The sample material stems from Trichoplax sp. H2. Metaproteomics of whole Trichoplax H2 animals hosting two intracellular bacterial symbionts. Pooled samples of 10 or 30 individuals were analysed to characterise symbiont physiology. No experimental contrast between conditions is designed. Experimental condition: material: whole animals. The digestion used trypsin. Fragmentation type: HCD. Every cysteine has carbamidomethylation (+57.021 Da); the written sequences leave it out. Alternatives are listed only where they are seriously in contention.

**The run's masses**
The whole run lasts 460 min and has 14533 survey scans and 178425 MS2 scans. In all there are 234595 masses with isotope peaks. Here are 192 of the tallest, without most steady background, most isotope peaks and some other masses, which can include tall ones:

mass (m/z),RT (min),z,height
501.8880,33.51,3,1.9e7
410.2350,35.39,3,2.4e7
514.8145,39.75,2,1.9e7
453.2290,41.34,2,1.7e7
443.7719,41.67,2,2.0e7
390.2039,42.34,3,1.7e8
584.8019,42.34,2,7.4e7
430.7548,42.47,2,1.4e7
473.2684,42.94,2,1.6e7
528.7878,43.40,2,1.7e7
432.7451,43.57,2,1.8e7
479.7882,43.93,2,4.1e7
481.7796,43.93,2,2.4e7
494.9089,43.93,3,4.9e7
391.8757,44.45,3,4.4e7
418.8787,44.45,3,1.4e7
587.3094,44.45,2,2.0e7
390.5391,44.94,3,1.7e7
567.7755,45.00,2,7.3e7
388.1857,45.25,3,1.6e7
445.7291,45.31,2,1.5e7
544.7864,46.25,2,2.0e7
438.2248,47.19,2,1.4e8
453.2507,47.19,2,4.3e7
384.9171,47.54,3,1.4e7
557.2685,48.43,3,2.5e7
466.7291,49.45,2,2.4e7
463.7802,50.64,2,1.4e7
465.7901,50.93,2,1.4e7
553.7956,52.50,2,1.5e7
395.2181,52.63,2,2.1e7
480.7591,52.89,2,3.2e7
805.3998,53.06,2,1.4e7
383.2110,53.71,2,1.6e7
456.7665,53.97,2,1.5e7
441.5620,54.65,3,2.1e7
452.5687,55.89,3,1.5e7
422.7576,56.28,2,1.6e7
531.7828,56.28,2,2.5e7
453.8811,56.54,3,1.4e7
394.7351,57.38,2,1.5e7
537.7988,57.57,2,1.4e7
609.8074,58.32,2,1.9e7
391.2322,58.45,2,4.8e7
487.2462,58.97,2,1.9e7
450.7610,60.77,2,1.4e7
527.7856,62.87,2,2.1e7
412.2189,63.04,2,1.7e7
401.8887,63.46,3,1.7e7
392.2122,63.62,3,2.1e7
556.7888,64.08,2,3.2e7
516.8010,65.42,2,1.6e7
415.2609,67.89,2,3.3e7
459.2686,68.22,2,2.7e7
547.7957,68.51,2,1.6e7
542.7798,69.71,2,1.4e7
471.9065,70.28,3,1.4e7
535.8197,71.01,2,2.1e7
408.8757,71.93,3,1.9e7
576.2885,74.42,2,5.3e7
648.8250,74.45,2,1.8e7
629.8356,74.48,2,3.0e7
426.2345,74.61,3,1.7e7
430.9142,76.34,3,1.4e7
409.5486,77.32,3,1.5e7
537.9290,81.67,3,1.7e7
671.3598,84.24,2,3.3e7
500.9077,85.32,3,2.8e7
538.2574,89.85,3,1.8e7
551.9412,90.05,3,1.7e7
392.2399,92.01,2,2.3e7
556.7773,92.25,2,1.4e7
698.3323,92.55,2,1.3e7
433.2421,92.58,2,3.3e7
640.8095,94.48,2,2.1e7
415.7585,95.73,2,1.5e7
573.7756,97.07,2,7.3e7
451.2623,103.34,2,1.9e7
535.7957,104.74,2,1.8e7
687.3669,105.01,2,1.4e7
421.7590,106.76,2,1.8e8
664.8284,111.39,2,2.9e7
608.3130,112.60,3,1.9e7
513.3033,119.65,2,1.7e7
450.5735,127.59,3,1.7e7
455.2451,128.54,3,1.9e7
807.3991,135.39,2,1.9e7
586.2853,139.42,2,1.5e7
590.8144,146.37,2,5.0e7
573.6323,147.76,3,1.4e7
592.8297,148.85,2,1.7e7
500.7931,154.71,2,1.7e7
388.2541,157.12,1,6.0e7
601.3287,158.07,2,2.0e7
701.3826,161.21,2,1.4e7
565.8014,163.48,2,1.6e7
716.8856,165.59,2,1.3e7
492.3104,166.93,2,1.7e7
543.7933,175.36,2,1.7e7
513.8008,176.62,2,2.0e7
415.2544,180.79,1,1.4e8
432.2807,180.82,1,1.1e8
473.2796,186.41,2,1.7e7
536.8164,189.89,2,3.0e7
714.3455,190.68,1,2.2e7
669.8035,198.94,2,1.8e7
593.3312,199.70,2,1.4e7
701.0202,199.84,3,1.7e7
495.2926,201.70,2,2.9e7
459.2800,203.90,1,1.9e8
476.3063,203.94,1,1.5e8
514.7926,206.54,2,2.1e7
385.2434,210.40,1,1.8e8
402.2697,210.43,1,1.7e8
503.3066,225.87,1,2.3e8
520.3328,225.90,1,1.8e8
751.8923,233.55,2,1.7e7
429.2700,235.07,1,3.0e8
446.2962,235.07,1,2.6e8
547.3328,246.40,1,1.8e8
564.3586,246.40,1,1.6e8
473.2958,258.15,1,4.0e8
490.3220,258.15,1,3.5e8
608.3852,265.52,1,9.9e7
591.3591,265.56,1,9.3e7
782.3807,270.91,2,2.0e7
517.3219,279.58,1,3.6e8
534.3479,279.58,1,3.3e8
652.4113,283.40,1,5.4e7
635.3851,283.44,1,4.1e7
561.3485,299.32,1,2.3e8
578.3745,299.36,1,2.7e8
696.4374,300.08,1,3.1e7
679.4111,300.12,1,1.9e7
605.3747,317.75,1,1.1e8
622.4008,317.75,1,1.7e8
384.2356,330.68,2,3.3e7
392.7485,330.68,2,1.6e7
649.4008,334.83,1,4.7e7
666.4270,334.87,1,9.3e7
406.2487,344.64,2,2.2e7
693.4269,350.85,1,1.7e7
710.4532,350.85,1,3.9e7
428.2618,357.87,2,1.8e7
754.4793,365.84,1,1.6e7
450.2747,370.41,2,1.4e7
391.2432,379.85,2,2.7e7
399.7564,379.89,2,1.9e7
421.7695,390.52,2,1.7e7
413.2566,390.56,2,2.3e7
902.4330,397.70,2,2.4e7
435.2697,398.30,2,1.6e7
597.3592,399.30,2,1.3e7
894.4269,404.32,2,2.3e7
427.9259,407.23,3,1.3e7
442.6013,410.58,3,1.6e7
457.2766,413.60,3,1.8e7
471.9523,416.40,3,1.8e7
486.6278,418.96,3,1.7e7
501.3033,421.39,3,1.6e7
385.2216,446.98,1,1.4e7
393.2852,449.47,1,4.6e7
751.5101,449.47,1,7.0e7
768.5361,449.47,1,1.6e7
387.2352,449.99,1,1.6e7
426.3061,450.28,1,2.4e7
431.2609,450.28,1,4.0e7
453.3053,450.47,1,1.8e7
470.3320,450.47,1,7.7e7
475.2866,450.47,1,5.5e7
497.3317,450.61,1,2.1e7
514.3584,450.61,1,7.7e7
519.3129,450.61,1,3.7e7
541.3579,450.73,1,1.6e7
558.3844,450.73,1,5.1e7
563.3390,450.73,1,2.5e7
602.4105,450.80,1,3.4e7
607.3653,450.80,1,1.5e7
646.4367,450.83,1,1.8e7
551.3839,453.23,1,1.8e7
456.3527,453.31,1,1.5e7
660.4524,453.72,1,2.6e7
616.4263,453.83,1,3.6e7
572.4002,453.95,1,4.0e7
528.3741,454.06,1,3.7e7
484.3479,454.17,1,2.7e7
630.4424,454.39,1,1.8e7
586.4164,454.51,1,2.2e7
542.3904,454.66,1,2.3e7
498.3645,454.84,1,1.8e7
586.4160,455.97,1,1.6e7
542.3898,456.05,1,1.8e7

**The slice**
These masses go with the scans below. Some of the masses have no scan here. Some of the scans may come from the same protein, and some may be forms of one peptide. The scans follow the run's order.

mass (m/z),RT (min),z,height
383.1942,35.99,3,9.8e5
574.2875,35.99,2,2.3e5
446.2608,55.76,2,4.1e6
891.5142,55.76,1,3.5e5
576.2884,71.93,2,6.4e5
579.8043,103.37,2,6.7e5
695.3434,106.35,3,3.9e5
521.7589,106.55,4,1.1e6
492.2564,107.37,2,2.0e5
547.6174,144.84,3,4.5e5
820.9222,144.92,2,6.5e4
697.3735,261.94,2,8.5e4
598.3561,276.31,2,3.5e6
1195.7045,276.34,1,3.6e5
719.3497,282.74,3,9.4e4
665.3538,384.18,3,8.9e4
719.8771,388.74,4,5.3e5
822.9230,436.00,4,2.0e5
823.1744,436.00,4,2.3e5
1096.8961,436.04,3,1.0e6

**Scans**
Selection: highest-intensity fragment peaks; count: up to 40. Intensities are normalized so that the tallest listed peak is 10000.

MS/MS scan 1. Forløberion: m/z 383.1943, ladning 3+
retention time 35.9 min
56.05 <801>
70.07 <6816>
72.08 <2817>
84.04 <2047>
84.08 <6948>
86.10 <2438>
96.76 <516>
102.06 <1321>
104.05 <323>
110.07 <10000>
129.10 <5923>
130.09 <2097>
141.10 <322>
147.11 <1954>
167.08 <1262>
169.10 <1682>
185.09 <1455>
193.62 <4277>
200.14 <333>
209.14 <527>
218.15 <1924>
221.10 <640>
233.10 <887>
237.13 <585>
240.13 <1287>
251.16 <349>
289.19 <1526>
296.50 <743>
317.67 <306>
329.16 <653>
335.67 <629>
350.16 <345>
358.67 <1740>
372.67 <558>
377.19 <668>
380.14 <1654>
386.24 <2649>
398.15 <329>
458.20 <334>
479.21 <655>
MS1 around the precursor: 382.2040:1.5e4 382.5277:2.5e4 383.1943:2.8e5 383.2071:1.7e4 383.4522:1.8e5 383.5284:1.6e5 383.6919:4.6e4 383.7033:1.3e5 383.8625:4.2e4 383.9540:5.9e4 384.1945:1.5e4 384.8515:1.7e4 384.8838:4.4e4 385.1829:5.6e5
Peaks accounted for:
147.11 y1
218.15 y2
289.19 y3
386.24 y4
193.62 y4^2
296.50 y8^3
398.15 b3
129.10 y1-H2O
130.09 y1-NH3
200.14 y2-H2O
317.67 y6-NH3^2
380.14 b3-H2O
479.21 b4-H2O
372.67 b6-H2O^2
102.06 a1
233.10 a2
377.19 parent-H2O^3
141.10 internal PA-CO
169.10 internal PA
209.14 internal HV-CO
237.13 internal HV
240.13 internal PAA
70.07 immonium P
72.08 immonium V
84.04 immonium E-H2O
84.08 immonium K-NH3
104.05 immonium M
110.07 immonium H
Best candidate: EMHVQHPAAK
Assignment confidence: confident, 99%
Alternative assignments: n/a
Protein: T-complex protein 1 subunit gamma (TRIADDRAFT_50033, B3RS97, Trichoplax adhaerens)

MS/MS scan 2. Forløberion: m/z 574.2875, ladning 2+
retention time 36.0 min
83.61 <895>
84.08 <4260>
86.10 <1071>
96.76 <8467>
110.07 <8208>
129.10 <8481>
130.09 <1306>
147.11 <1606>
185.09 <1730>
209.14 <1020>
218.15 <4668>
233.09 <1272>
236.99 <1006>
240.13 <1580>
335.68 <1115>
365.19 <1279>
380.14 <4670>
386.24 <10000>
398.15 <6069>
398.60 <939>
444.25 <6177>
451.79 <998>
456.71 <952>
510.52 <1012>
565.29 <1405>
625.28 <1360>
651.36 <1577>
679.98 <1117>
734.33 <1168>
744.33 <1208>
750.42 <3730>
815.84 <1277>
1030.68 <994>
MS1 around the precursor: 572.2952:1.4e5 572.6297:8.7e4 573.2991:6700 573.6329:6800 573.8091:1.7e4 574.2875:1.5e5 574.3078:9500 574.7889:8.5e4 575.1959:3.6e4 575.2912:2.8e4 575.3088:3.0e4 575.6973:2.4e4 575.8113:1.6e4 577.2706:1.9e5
Same neutral mass as scan 1, at another charge and at about the same time. The peaks in common include scan 1's b3, y1, y2 and y4.
Peaks accounted for:
147.11 y1
218.15 y2
386.24 y4
651.36 y6
750.42 y7
444.25 y8^2
398.15 b3
625.28 b5
129.10 y1-H2O
130.09 y1-NH3
380.14 b3-H2O
744.33 b6-H2O
456.71 b8-H2O^2
233.09 a2
565.29 parent-H2O^2
240.13 internal PAA
365.19 internal HVQ
84.08 immonium K-NH3
110.07 immonium H
Best candidate: EMHVQHPAAK
Assignment confidence: confident, 99%
Alternative assignments: n/a
Protein: T-complex protein 1 subunit gamma (TRIADDRAFT_50033, B3RS97, Trichoplax adhaerens)

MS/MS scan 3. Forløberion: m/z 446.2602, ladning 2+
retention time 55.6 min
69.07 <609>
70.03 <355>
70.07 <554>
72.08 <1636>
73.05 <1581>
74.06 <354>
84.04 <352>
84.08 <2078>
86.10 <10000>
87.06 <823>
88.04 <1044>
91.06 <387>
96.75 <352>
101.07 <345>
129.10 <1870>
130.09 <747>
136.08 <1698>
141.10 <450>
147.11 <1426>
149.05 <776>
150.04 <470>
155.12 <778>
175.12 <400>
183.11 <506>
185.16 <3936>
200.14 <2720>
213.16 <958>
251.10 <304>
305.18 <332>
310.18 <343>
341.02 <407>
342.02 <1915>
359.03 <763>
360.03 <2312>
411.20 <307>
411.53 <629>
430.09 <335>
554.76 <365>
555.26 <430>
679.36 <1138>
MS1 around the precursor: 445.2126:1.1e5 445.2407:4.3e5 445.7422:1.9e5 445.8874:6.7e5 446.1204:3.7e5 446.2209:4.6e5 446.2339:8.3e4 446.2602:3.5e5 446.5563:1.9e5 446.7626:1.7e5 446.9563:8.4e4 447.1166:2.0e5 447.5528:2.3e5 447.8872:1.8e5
Peaks accounted for:
147.11 y1
305.18 y3
679.36 y7
213.16 b2
129.10 y1-H2O
130.09 y1-NH3
185.16 a2
72.08 immonium V
74.06 immonium T
84.08 immonium K-NH3
86.10 immonium L/I
Best candidate: IVSSSLGTK
Assignment confidence: probable, 85%
Alternative assignments: n/a
Protein: T-complex protein 1 subunit gamma (TRIADDRAFT_50033, B3RS97, Trichoplax adhaerens)

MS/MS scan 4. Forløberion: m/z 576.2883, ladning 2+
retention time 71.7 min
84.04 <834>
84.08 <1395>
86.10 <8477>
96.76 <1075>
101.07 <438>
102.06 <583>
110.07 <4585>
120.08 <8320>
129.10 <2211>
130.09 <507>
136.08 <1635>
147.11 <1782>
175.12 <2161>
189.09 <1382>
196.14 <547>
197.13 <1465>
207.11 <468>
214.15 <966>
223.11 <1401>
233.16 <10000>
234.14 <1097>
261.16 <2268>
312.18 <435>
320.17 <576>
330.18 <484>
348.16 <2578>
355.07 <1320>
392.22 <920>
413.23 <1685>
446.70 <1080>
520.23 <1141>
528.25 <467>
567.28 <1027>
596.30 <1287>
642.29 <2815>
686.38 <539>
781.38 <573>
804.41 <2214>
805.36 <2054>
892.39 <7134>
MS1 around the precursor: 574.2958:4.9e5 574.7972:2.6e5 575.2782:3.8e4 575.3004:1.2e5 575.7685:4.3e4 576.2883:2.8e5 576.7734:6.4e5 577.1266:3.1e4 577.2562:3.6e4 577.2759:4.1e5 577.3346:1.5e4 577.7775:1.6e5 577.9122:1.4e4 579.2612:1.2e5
Peaks accounted for:
147.11 y1
234.14 y2
392.22 y4
596.30 y6
781.38 y8
129.10 y1-H2O
130.09 y1-NH3
101.07 a1
214.15 a2
567.28 parent-H2O^2
84.04 immonium E-H2O
84.08 immonium K-NH3
86.10 immonium L/I
102.06 immonium E
120.08 immonium F
Best candidate: QLENAGFTGSK
Assignment confidence: confident, 99%
Alternative assignments: n/a
Protein: Methyltransferase type 11 domain-containing protein (TRIADDRAFT_61143, B3SA59, Trichoplax adhaerens)

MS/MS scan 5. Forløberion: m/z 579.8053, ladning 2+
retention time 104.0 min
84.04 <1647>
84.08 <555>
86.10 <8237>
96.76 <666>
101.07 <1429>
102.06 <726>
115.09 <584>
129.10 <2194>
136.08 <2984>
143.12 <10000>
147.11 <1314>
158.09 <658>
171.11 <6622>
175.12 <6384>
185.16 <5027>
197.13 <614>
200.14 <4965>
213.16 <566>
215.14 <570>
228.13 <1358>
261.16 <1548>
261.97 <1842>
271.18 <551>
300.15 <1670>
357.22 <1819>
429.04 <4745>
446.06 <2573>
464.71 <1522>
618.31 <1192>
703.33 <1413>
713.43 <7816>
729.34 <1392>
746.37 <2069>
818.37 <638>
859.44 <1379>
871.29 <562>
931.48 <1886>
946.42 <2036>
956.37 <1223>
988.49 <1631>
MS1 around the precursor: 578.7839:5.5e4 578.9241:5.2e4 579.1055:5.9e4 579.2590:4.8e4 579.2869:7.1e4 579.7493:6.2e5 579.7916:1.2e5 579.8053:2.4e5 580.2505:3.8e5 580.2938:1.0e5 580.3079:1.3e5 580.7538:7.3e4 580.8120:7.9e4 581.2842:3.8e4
Peaks accounted for:
147.11 y1
261.16 y2
618.31 y5
746.37 y6
859.44 y7
988.49 y8
171.11 b2
300.15 b3
129.10 y1-H2O
357.22 y3-NH3
729.34 y6-NH3
143.12 a2
200.14 internal LN-CO
228.13 internal LN
84.04 immonium E-H2O
84.08 immonium K-NH3
86.10 immonium L/I
101.07 immonium Q
102.06 immonium E
Best candidate: AVEIQEDLNK
Assignment confidence: confident, 99%
Alternative assignments: n/a
Protein: Methyltransferase type 11 domain-containing protein (TRIADDRAFT_61143, B3SA59, Trichoplax adhaerens)

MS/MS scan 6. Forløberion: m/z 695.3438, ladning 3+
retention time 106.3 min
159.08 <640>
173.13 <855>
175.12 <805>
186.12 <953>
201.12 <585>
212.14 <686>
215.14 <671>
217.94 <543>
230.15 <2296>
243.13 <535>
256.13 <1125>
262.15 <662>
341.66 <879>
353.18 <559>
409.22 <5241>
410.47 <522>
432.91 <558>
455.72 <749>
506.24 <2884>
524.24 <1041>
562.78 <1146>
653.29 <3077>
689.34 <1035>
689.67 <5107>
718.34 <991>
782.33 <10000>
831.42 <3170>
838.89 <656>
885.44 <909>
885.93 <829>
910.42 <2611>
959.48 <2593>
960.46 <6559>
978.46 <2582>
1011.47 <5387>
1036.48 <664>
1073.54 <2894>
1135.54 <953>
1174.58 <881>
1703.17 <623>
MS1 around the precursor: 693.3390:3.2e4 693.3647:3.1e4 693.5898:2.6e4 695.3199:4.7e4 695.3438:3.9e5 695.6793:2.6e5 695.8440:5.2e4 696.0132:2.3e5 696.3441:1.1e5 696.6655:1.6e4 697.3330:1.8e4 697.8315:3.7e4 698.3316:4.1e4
Peaks accounted for:
175.12 y1
262.15 y2
409.22 y3
524.24 y4
653.29 y5
782.33 y6
910.42 y7
455.72 y7^2
1011.47 y8
506.24 y8^2
562.78 y9^2
885.44 y15^2
978.46 y17^2
186.12 b2
718.34 b7
831.42 b8
960.46 b9
1073.54 b10
1174.58 b11
689.34 parent-H2O^3
689.67 parent-NH3^3
173.13 internal SL-CO
201.12 internal SL
212.14 internal TK-H2O
215.14 internal IT
230.15 internal TK
243.13 internal LE
Best candidate: KGESQTSLEITKEEDFSR
Assignment confidence: confident, 99%
Alternative assignments: n/a
Protein: T-complex protein 1 subunit gamma (TRIADDRAFT_50033, B3RS97, Trichoplax adhaerens)

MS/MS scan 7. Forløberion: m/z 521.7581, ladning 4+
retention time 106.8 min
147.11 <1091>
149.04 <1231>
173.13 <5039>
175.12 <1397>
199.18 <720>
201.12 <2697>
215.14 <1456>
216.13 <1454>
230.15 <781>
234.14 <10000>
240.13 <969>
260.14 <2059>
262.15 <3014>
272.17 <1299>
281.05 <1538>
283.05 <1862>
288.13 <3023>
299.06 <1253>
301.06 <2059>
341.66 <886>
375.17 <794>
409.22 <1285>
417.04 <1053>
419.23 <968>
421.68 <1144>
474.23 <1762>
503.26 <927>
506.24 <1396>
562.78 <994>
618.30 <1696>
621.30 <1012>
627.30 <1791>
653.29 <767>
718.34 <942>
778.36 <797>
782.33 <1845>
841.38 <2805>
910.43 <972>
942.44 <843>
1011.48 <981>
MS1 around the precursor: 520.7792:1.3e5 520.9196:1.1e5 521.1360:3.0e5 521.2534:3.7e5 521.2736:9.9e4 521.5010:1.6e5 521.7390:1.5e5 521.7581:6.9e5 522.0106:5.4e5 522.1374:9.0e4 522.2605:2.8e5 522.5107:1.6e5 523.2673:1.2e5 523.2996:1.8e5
Same neutral mass as scan 6, at another charge and at about the same time. Recurring here: scan 6's y2, y3, y5, y6, y7, y8, y8^2 and y9^2.
Peaks accounted for:
175.12 y1
262.15 y2
409.22 y3
653.29 y5
782.33 y6
910.43 y7
1011.48 y8
506.24 y8^2
562.78 y9^2
627.30 y10^2
718.34 b7
618.30 y10-H2O^2
Best candidate: KGESQTSLEITKEEDFSR
Assignment confidence: confident, 99%
Alternative assignments: n/a
Protein: T-complex protein 1 subunit gamma (TRIADDRAFT_50033, B3RS97, Trichoplax adhaerens)

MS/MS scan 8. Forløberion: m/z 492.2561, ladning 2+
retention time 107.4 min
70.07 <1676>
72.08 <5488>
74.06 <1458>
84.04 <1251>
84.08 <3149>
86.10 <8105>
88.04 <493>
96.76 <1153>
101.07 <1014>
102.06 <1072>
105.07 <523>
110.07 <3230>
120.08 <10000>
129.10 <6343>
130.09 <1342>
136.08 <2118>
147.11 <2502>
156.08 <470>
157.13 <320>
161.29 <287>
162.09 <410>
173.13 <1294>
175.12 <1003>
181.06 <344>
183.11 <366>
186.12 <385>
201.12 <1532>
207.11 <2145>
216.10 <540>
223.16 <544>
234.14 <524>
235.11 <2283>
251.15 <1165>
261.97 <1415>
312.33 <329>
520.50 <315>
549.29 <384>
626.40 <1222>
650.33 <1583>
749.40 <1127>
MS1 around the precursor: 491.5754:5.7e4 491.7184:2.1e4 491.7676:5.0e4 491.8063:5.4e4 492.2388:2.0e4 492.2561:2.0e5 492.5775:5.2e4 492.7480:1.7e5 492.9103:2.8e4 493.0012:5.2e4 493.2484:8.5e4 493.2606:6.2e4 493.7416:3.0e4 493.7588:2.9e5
Peaks accounted for:
147.11 y1
234.14 y2
549.29 y5
650.33 y6
749.40 y7
235.11 b2
129.10 y1-H2O
130.09 y1-NH3
207.11 a2
72.08 immonium V
74.06 immonium T
84.08 immonium K-NH3
88.04 immonium D
120.08 immonium F
Best candidate: FSVTVDTSK
Assignment confidence: confident, 99%
Alternative assignments: n/a
Protein: T-complex protein 1 subunit gamma (TRIADDRAFT_50033, B3RS97, Trichoplax adhaerens)

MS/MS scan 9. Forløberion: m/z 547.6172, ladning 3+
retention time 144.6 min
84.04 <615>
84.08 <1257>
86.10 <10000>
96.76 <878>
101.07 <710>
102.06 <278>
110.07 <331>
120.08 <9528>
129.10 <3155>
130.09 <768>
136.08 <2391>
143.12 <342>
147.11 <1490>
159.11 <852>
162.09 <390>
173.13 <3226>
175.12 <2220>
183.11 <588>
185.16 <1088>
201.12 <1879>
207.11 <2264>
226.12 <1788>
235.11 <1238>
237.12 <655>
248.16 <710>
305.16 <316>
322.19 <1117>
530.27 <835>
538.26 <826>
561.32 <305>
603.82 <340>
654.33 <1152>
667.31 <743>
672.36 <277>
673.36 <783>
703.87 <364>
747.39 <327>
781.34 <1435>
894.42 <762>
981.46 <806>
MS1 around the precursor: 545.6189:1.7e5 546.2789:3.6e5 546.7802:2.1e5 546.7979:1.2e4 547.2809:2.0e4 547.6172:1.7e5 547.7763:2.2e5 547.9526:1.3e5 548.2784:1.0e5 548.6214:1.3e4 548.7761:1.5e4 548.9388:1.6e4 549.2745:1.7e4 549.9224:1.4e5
Peaks accounted for:
147.11 y1
248.16 y2
561.32 y5
603.82 y11^2
654.33 y12^2
703.87 y13^2
747.39 y14^2
235.11 b2
129.10 y1-H2O
130.09 y1-NH3
207.11 a2
84.04 immonium E-H2O
84.08 immonium K-NH3
86.10 immonium L/I
102.06 immonium E
120.08 immonium F
Best candidate: FSVTVDTSKDAELTK
Assignment confidence: confident, 99%
Alternative assignments: n/a
Protein: T-complex protein 1 subunit gamma (TRIADDRAFT_50033, B3RS97, Trichoplax adhaerens)
Another precursor seems to contribute: ISLNESEFR (2+, m/z 547.78): y1 175.12, b2 201.12, y2 322.19, y4 538.26, y5 667.31, y6 781.34, y8 981.46

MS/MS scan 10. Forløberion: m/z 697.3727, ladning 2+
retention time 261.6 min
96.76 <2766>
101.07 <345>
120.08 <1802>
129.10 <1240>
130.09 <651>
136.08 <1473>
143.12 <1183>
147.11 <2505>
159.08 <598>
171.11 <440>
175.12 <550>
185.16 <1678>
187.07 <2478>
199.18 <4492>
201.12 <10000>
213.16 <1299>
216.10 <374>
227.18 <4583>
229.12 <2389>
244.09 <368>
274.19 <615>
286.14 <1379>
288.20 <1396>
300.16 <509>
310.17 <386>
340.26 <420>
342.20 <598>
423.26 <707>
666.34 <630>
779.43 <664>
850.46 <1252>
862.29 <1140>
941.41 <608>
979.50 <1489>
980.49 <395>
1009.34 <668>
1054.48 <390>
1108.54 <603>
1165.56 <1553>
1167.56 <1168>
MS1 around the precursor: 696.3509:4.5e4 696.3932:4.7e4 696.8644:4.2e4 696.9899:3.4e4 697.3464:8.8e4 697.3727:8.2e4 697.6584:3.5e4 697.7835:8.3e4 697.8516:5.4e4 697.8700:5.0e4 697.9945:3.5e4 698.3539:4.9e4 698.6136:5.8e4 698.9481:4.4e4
Peaks accounted for:
147.11 y1
310.17 y2
666.34 y5
941.41 y7
1054.48 y8
1167.56 y9
227.18 b2
340.26 b3
129.10 y1-H2O
130.09 y1-NH3
199.18 a2
342.20 internal LLD
136.08 immonium Y
Best candidate: ILLLDCNLEYK
Assignment confidence: confident, 98%
Alternative assignments: n/a
Protein: T-complex protein 1 subunit gamma (TRIADDRAFT_50033, B3RS97, Trichoplax adhaerens)
Another precursor seems to contribute: DLGEEALNEYLK (2+, m/z 697.34): b2 229.12, b3 286.14, y3 423.26, y6 779.43, y7 850.46, y8 979.50, y9 1108.54

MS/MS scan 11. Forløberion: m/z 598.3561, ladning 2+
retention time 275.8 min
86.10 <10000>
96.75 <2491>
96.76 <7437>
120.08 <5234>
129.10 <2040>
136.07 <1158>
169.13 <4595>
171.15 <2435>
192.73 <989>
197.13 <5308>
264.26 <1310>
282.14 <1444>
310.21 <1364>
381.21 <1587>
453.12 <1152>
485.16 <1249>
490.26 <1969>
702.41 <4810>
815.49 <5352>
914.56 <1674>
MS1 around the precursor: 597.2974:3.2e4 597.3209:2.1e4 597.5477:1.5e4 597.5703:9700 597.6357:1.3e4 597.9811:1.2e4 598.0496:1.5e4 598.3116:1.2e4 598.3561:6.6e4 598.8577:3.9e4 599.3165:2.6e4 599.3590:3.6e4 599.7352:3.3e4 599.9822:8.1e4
Peaks accounted for:
490.26 y5
702.41 y7
815.49 y8
914.56 y9
282.14 b3
381.21 b4
129.10 y1-H2O
169.13 internal PV-CO
197.13 internal PV
310.21 internal PVL
86.10 immonium L/I
Best candidate: (ac)-AAPVLVLSQGAK
Assignment confidence: probable, 90%
Alternative assignments: n/a
Protein: T-complex protein 1 subunit gamma (TRIADDRAFT_50033, B3RS97, Trichoplax adhaerens)

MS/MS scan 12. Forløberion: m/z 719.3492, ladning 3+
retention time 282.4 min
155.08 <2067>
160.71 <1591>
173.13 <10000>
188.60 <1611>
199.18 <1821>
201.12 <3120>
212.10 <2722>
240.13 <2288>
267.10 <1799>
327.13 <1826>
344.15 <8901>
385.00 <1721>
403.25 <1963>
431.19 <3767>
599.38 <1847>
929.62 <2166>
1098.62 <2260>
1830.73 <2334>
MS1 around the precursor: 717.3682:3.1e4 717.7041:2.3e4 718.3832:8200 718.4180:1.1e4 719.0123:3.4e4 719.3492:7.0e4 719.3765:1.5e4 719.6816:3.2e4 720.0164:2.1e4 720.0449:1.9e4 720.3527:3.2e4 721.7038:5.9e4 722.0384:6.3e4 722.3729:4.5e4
Peaks accounted for:
344.15 y3
431.19 y4
201.12 b2
327.13 y3-NH3
173.13 a2
212.10 internal PN
Best candidate: SLYDTNTIGGVQIYAQSPNN selected as M+1
Assignment confidence: possible, 60%
Alternative assignments: n/a
Protein: Methyltransferase type 11 domain-containing protein (TRIADDRAFT_61143, B3SA59, Trichoplax adhaerens), if the peptide is right

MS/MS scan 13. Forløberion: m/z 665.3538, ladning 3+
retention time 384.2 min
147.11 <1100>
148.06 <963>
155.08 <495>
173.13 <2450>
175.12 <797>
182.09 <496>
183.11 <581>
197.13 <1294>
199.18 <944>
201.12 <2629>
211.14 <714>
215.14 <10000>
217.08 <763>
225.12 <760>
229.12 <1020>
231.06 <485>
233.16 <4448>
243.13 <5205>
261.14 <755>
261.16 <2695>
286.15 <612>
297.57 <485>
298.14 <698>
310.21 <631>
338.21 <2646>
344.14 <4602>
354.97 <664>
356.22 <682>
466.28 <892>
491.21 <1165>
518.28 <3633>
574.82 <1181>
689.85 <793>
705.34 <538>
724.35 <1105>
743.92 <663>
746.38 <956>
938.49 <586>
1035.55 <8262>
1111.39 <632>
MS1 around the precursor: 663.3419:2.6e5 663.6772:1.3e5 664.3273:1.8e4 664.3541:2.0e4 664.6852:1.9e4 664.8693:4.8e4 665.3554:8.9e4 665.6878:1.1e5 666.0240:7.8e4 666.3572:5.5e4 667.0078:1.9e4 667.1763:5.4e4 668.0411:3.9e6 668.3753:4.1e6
Peaks accounted for:
147.11 y1
466.28 y3
724.35 y5
938.49 y7
1035.55 y8
518.28 y8^2
574.82 y9^2
689.85 y11^2
746.38 y12^2
243.13 b2
356.22 b3
225.12 b2-H2O
338.21 b3-H2O
215.14 a2
201.12 internal ID-CO
211.14 internal LP
229.12 internal ID
231.06 internal DD
233.16 internal LF-CO
261.16 internal LF
344.14 internal IDD
491.21 internal FIDD
Best candidate: EILFIDDLPTIEEYRK
Assignment confidence: confident, 99%
Alternative assignments: n/a
Protein: Methyltransferase type 11 domain-containing protein (TRIADDRAFT_61143, B3SA59, Trichoplax adhaerens)

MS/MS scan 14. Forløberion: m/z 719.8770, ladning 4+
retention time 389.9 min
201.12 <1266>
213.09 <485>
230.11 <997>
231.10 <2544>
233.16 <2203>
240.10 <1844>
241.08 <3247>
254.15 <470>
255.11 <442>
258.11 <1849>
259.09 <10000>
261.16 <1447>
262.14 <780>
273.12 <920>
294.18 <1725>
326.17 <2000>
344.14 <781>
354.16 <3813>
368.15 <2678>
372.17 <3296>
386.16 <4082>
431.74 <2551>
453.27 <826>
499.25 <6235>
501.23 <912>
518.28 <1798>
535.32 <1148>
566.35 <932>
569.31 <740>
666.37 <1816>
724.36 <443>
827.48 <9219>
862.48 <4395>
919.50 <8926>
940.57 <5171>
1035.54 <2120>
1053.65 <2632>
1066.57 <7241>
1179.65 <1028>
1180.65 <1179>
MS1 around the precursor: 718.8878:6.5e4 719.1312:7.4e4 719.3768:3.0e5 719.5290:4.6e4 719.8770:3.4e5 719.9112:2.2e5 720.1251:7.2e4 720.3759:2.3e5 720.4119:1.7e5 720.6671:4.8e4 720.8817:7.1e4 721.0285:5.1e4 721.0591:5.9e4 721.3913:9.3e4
Against scan 13, the neutral mass is about 882.44 Da heavier. The peaks in common include scan 13's y5, y8 and y8^2.
Peaks accounted for:
724.36 y5
1035.54 y8
518.28 y8^2
254.15 b3
1066.57 y17-H2O^2
Best candidate: GPVTENEREILFIDDLPTIEEYRK
Assignment confidence: possible, 60%
Alternative assignments: n/a
Protein: Methyltransferase type 11 domain-containing protein (TRIADDRAFT_61143, B3SA59, Trichoplax adhaerens), if the peptide is right
Another precursor seems to contribute: EEIFGPVMQIFK (2+, m/z 719.38): b2 259.09, y2 294.18, b3 372.17, y4 535.32, y5 666.37, y7 862.48, y8 919.50, y10 1179.65

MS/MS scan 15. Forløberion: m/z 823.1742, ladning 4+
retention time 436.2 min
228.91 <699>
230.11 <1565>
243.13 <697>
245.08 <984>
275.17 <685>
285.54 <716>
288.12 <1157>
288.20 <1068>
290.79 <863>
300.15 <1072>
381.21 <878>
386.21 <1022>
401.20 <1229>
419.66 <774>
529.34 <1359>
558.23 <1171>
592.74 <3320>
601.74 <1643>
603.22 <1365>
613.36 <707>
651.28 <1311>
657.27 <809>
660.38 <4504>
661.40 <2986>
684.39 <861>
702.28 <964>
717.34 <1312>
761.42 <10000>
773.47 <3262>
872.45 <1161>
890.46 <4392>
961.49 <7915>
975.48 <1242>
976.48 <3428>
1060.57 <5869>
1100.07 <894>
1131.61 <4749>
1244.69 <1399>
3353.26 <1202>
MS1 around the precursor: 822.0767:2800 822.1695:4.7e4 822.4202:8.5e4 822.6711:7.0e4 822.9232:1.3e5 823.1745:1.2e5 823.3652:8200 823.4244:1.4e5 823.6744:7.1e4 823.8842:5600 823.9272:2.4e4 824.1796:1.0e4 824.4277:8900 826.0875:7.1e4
Peaks accounted for:
275.17 y2
761.42 y6
381.21 y6^2
890.46 y7
961.49 y8
1060.57 y9
1131.61 y10
1244.69 y11
230.11 b2
603.22 b5
702.28 b6
386.21 y3-H2O
872.45 y7-H2O
243.13 internal EL
245.08 internal DE
288.12 internal TGE
300.15 internal GEL
401.20 internal LTGE
Best candidate: TQDEEVGDGTTSVIVLTGELLAVAEPFLEQK selected as M+1
Assignment confidence: probable, 90%
Alternative assignments: n/a
Protein: T-complex protein 1 subunit gamma (TRIADDRAFT_50033, B3RS97, Trichoplax adhaerens)

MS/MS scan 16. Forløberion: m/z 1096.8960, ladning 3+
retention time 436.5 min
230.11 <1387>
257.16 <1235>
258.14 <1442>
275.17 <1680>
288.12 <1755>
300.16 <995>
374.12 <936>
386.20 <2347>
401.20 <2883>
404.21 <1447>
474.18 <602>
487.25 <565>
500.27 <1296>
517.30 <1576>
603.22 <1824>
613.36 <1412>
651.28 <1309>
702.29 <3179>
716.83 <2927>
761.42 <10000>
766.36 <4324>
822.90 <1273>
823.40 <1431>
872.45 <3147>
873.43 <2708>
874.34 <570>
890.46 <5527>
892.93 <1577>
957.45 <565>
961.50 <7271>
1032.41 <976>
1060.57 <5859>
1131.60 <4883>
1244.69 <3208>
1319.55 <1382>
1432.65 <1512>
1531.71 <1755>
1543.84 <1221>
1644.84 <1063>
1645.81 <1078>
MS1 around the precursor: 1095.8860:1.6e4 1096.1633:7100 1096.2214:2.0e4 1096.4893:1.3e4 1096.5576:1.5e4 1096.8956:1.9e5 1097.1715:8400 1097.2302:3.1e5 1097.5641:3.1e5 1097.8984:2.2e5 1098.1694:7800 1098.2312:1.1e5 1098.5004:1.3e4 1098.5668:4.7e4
Peaks accounted for:
275.17 y2
404.21 y3
517.30 y4
761.42 y6
890.46 y7
961.50 y8
1060.57 y9
1131.60 y10
1244.69 y11
1543.84 y14
230.11 b2
474.18 b4
603.22 b5
702.29 b6
874.34 b8
1032.41 b10
1319.55 b13
1432.65 b14
1531.71 b15
257.16 y2-H2O
258.14 y2-NH3
386.20 y3-H2O
500.27 y4-NH3
872.45 y7-H2O
873.43 y7-NH3
1644.84 parent^2
288.12 internal TGE
300.16 internal GEL
374.12 internal DEE
401.20 internal LTGE
487.25 internal EPFL
Best candidate: TQDEEVGDGTTSVIVLTGELLAVAEPFLEQK
Assignment confidence: confident, 99%
Alternative assignments: n/a
Protein: T-complex protein 1 subunit gamma (TRIADDRAFT_50033, B3RS97, Trichoplax adhaerens)

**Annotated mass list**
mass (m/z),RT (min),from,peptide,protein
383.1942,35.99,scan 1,EMHVQHPAAK,T-complex protein 1 subunit gamma (B3RS97)
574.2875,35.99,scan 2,EMHVQHPAAK,T-complex protein 1 subunit gamma (B3RS97)
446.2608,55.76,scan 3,IVSSSLGTK,T-complex protein 1 subunit gamma (B3RS97)
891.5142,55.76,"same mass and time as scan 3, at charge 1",IVSSSLGTK,T-complex protein 1 subunit gamma (B3RS97)
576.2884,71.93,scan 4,QLENAGFTGSK,Methyltransferase type 11 domain-containing protein (B3SA59)
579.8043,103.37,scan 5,AVEIQEDLNK,Methyltransferase type 11 domain-containing protein (B3SA59)
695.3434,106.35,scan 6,KGESQTSLEITKEEDFSR,T-complex protein 1 subunit gamma (B3RS97)
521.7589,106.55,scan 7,KGESQTSLEITKEEDFSR,T-complex protein 1 subunit gamma (B3RS97)
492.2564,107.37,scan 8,FSVTVDTSK,T-complex protein 1 subunit gamma (B3RS97)
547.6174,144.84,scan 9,FSVTVDTSKDAELTK,T-complex protein 1 subunit gamma (B3RS97)
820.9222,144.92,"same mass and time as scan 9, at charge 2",FSVTVDTSKDAELTK,T-complex protein 1 subunit gamma (B3RS97)
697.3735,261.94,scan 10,ILLLDCNLEYK,T-complex protein 1 subunit gamma (B3RS97)
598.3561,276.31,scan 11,(ac)-AAPVLVLSQGAK,T-complex protein 1 subunit gamma (B3RS97)
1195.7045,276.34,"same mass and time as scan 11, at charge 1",(ac)-AAPVLVLSQGAK,T-complex protein 1 subunit gamma (B3RS97)
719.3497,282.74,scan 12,SLYDTNTIGGVQIYAQSPNN selected as M+1 (uncertain),"Methyltransferase type 11 domain-containing protein (B3SA59), if the peptide is right"
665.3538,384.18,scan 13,EILFIDDLPTIEEYRK,Methyltransferase type 11 domain-containing protein (B3SA59)
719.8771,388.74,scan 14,GPVTENEREILFIDDLPTIEEYRK (uncertain),"Methyltransferase type 11 domain-containing protein (B3SA59), if the peptide is right"
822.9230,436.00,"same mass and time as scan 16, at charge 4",TQDEEVGDGTTSVIVLTGELLAVAEPFLEQK,T-complex protein 1 subunit gamma (B3RS97)
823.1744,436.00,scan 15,TQDEEVGDGTTSVIVLTGELLAVAEPFLEQK selected as M+1,T-complex protein 1 subunit gamma (B3RS97)
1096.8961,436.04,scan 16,TQDEEVGDGTTSVIVLTGELLAVAEPFLEQK,T-complex protein 1 subunit gamma (B3RS97)

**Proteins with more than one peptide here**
- Scans 1, 2, 3, 6, 7, 8, 9, 10, 11, 15 and 16: 8 peptides of T-complex protein 1 subunit gamma (TRIADDRAFT_50033, B3RS97, Trichoplax adhaerens). These scans cover residues 2-13, 67-76, 84-114, 139-162 and 237-265 of its 537 residues.
- Scans 4, 5 and 13: 3 peptides of Methyltransferase type 11 domain-containing protein (TRIADDRAFT_61143, B3SA59, Trichoplax adhaerens). These scans cover residues 28-38, 97-106 and 187-202 of its 279 residues. Scans 12 and 14 may belong here too.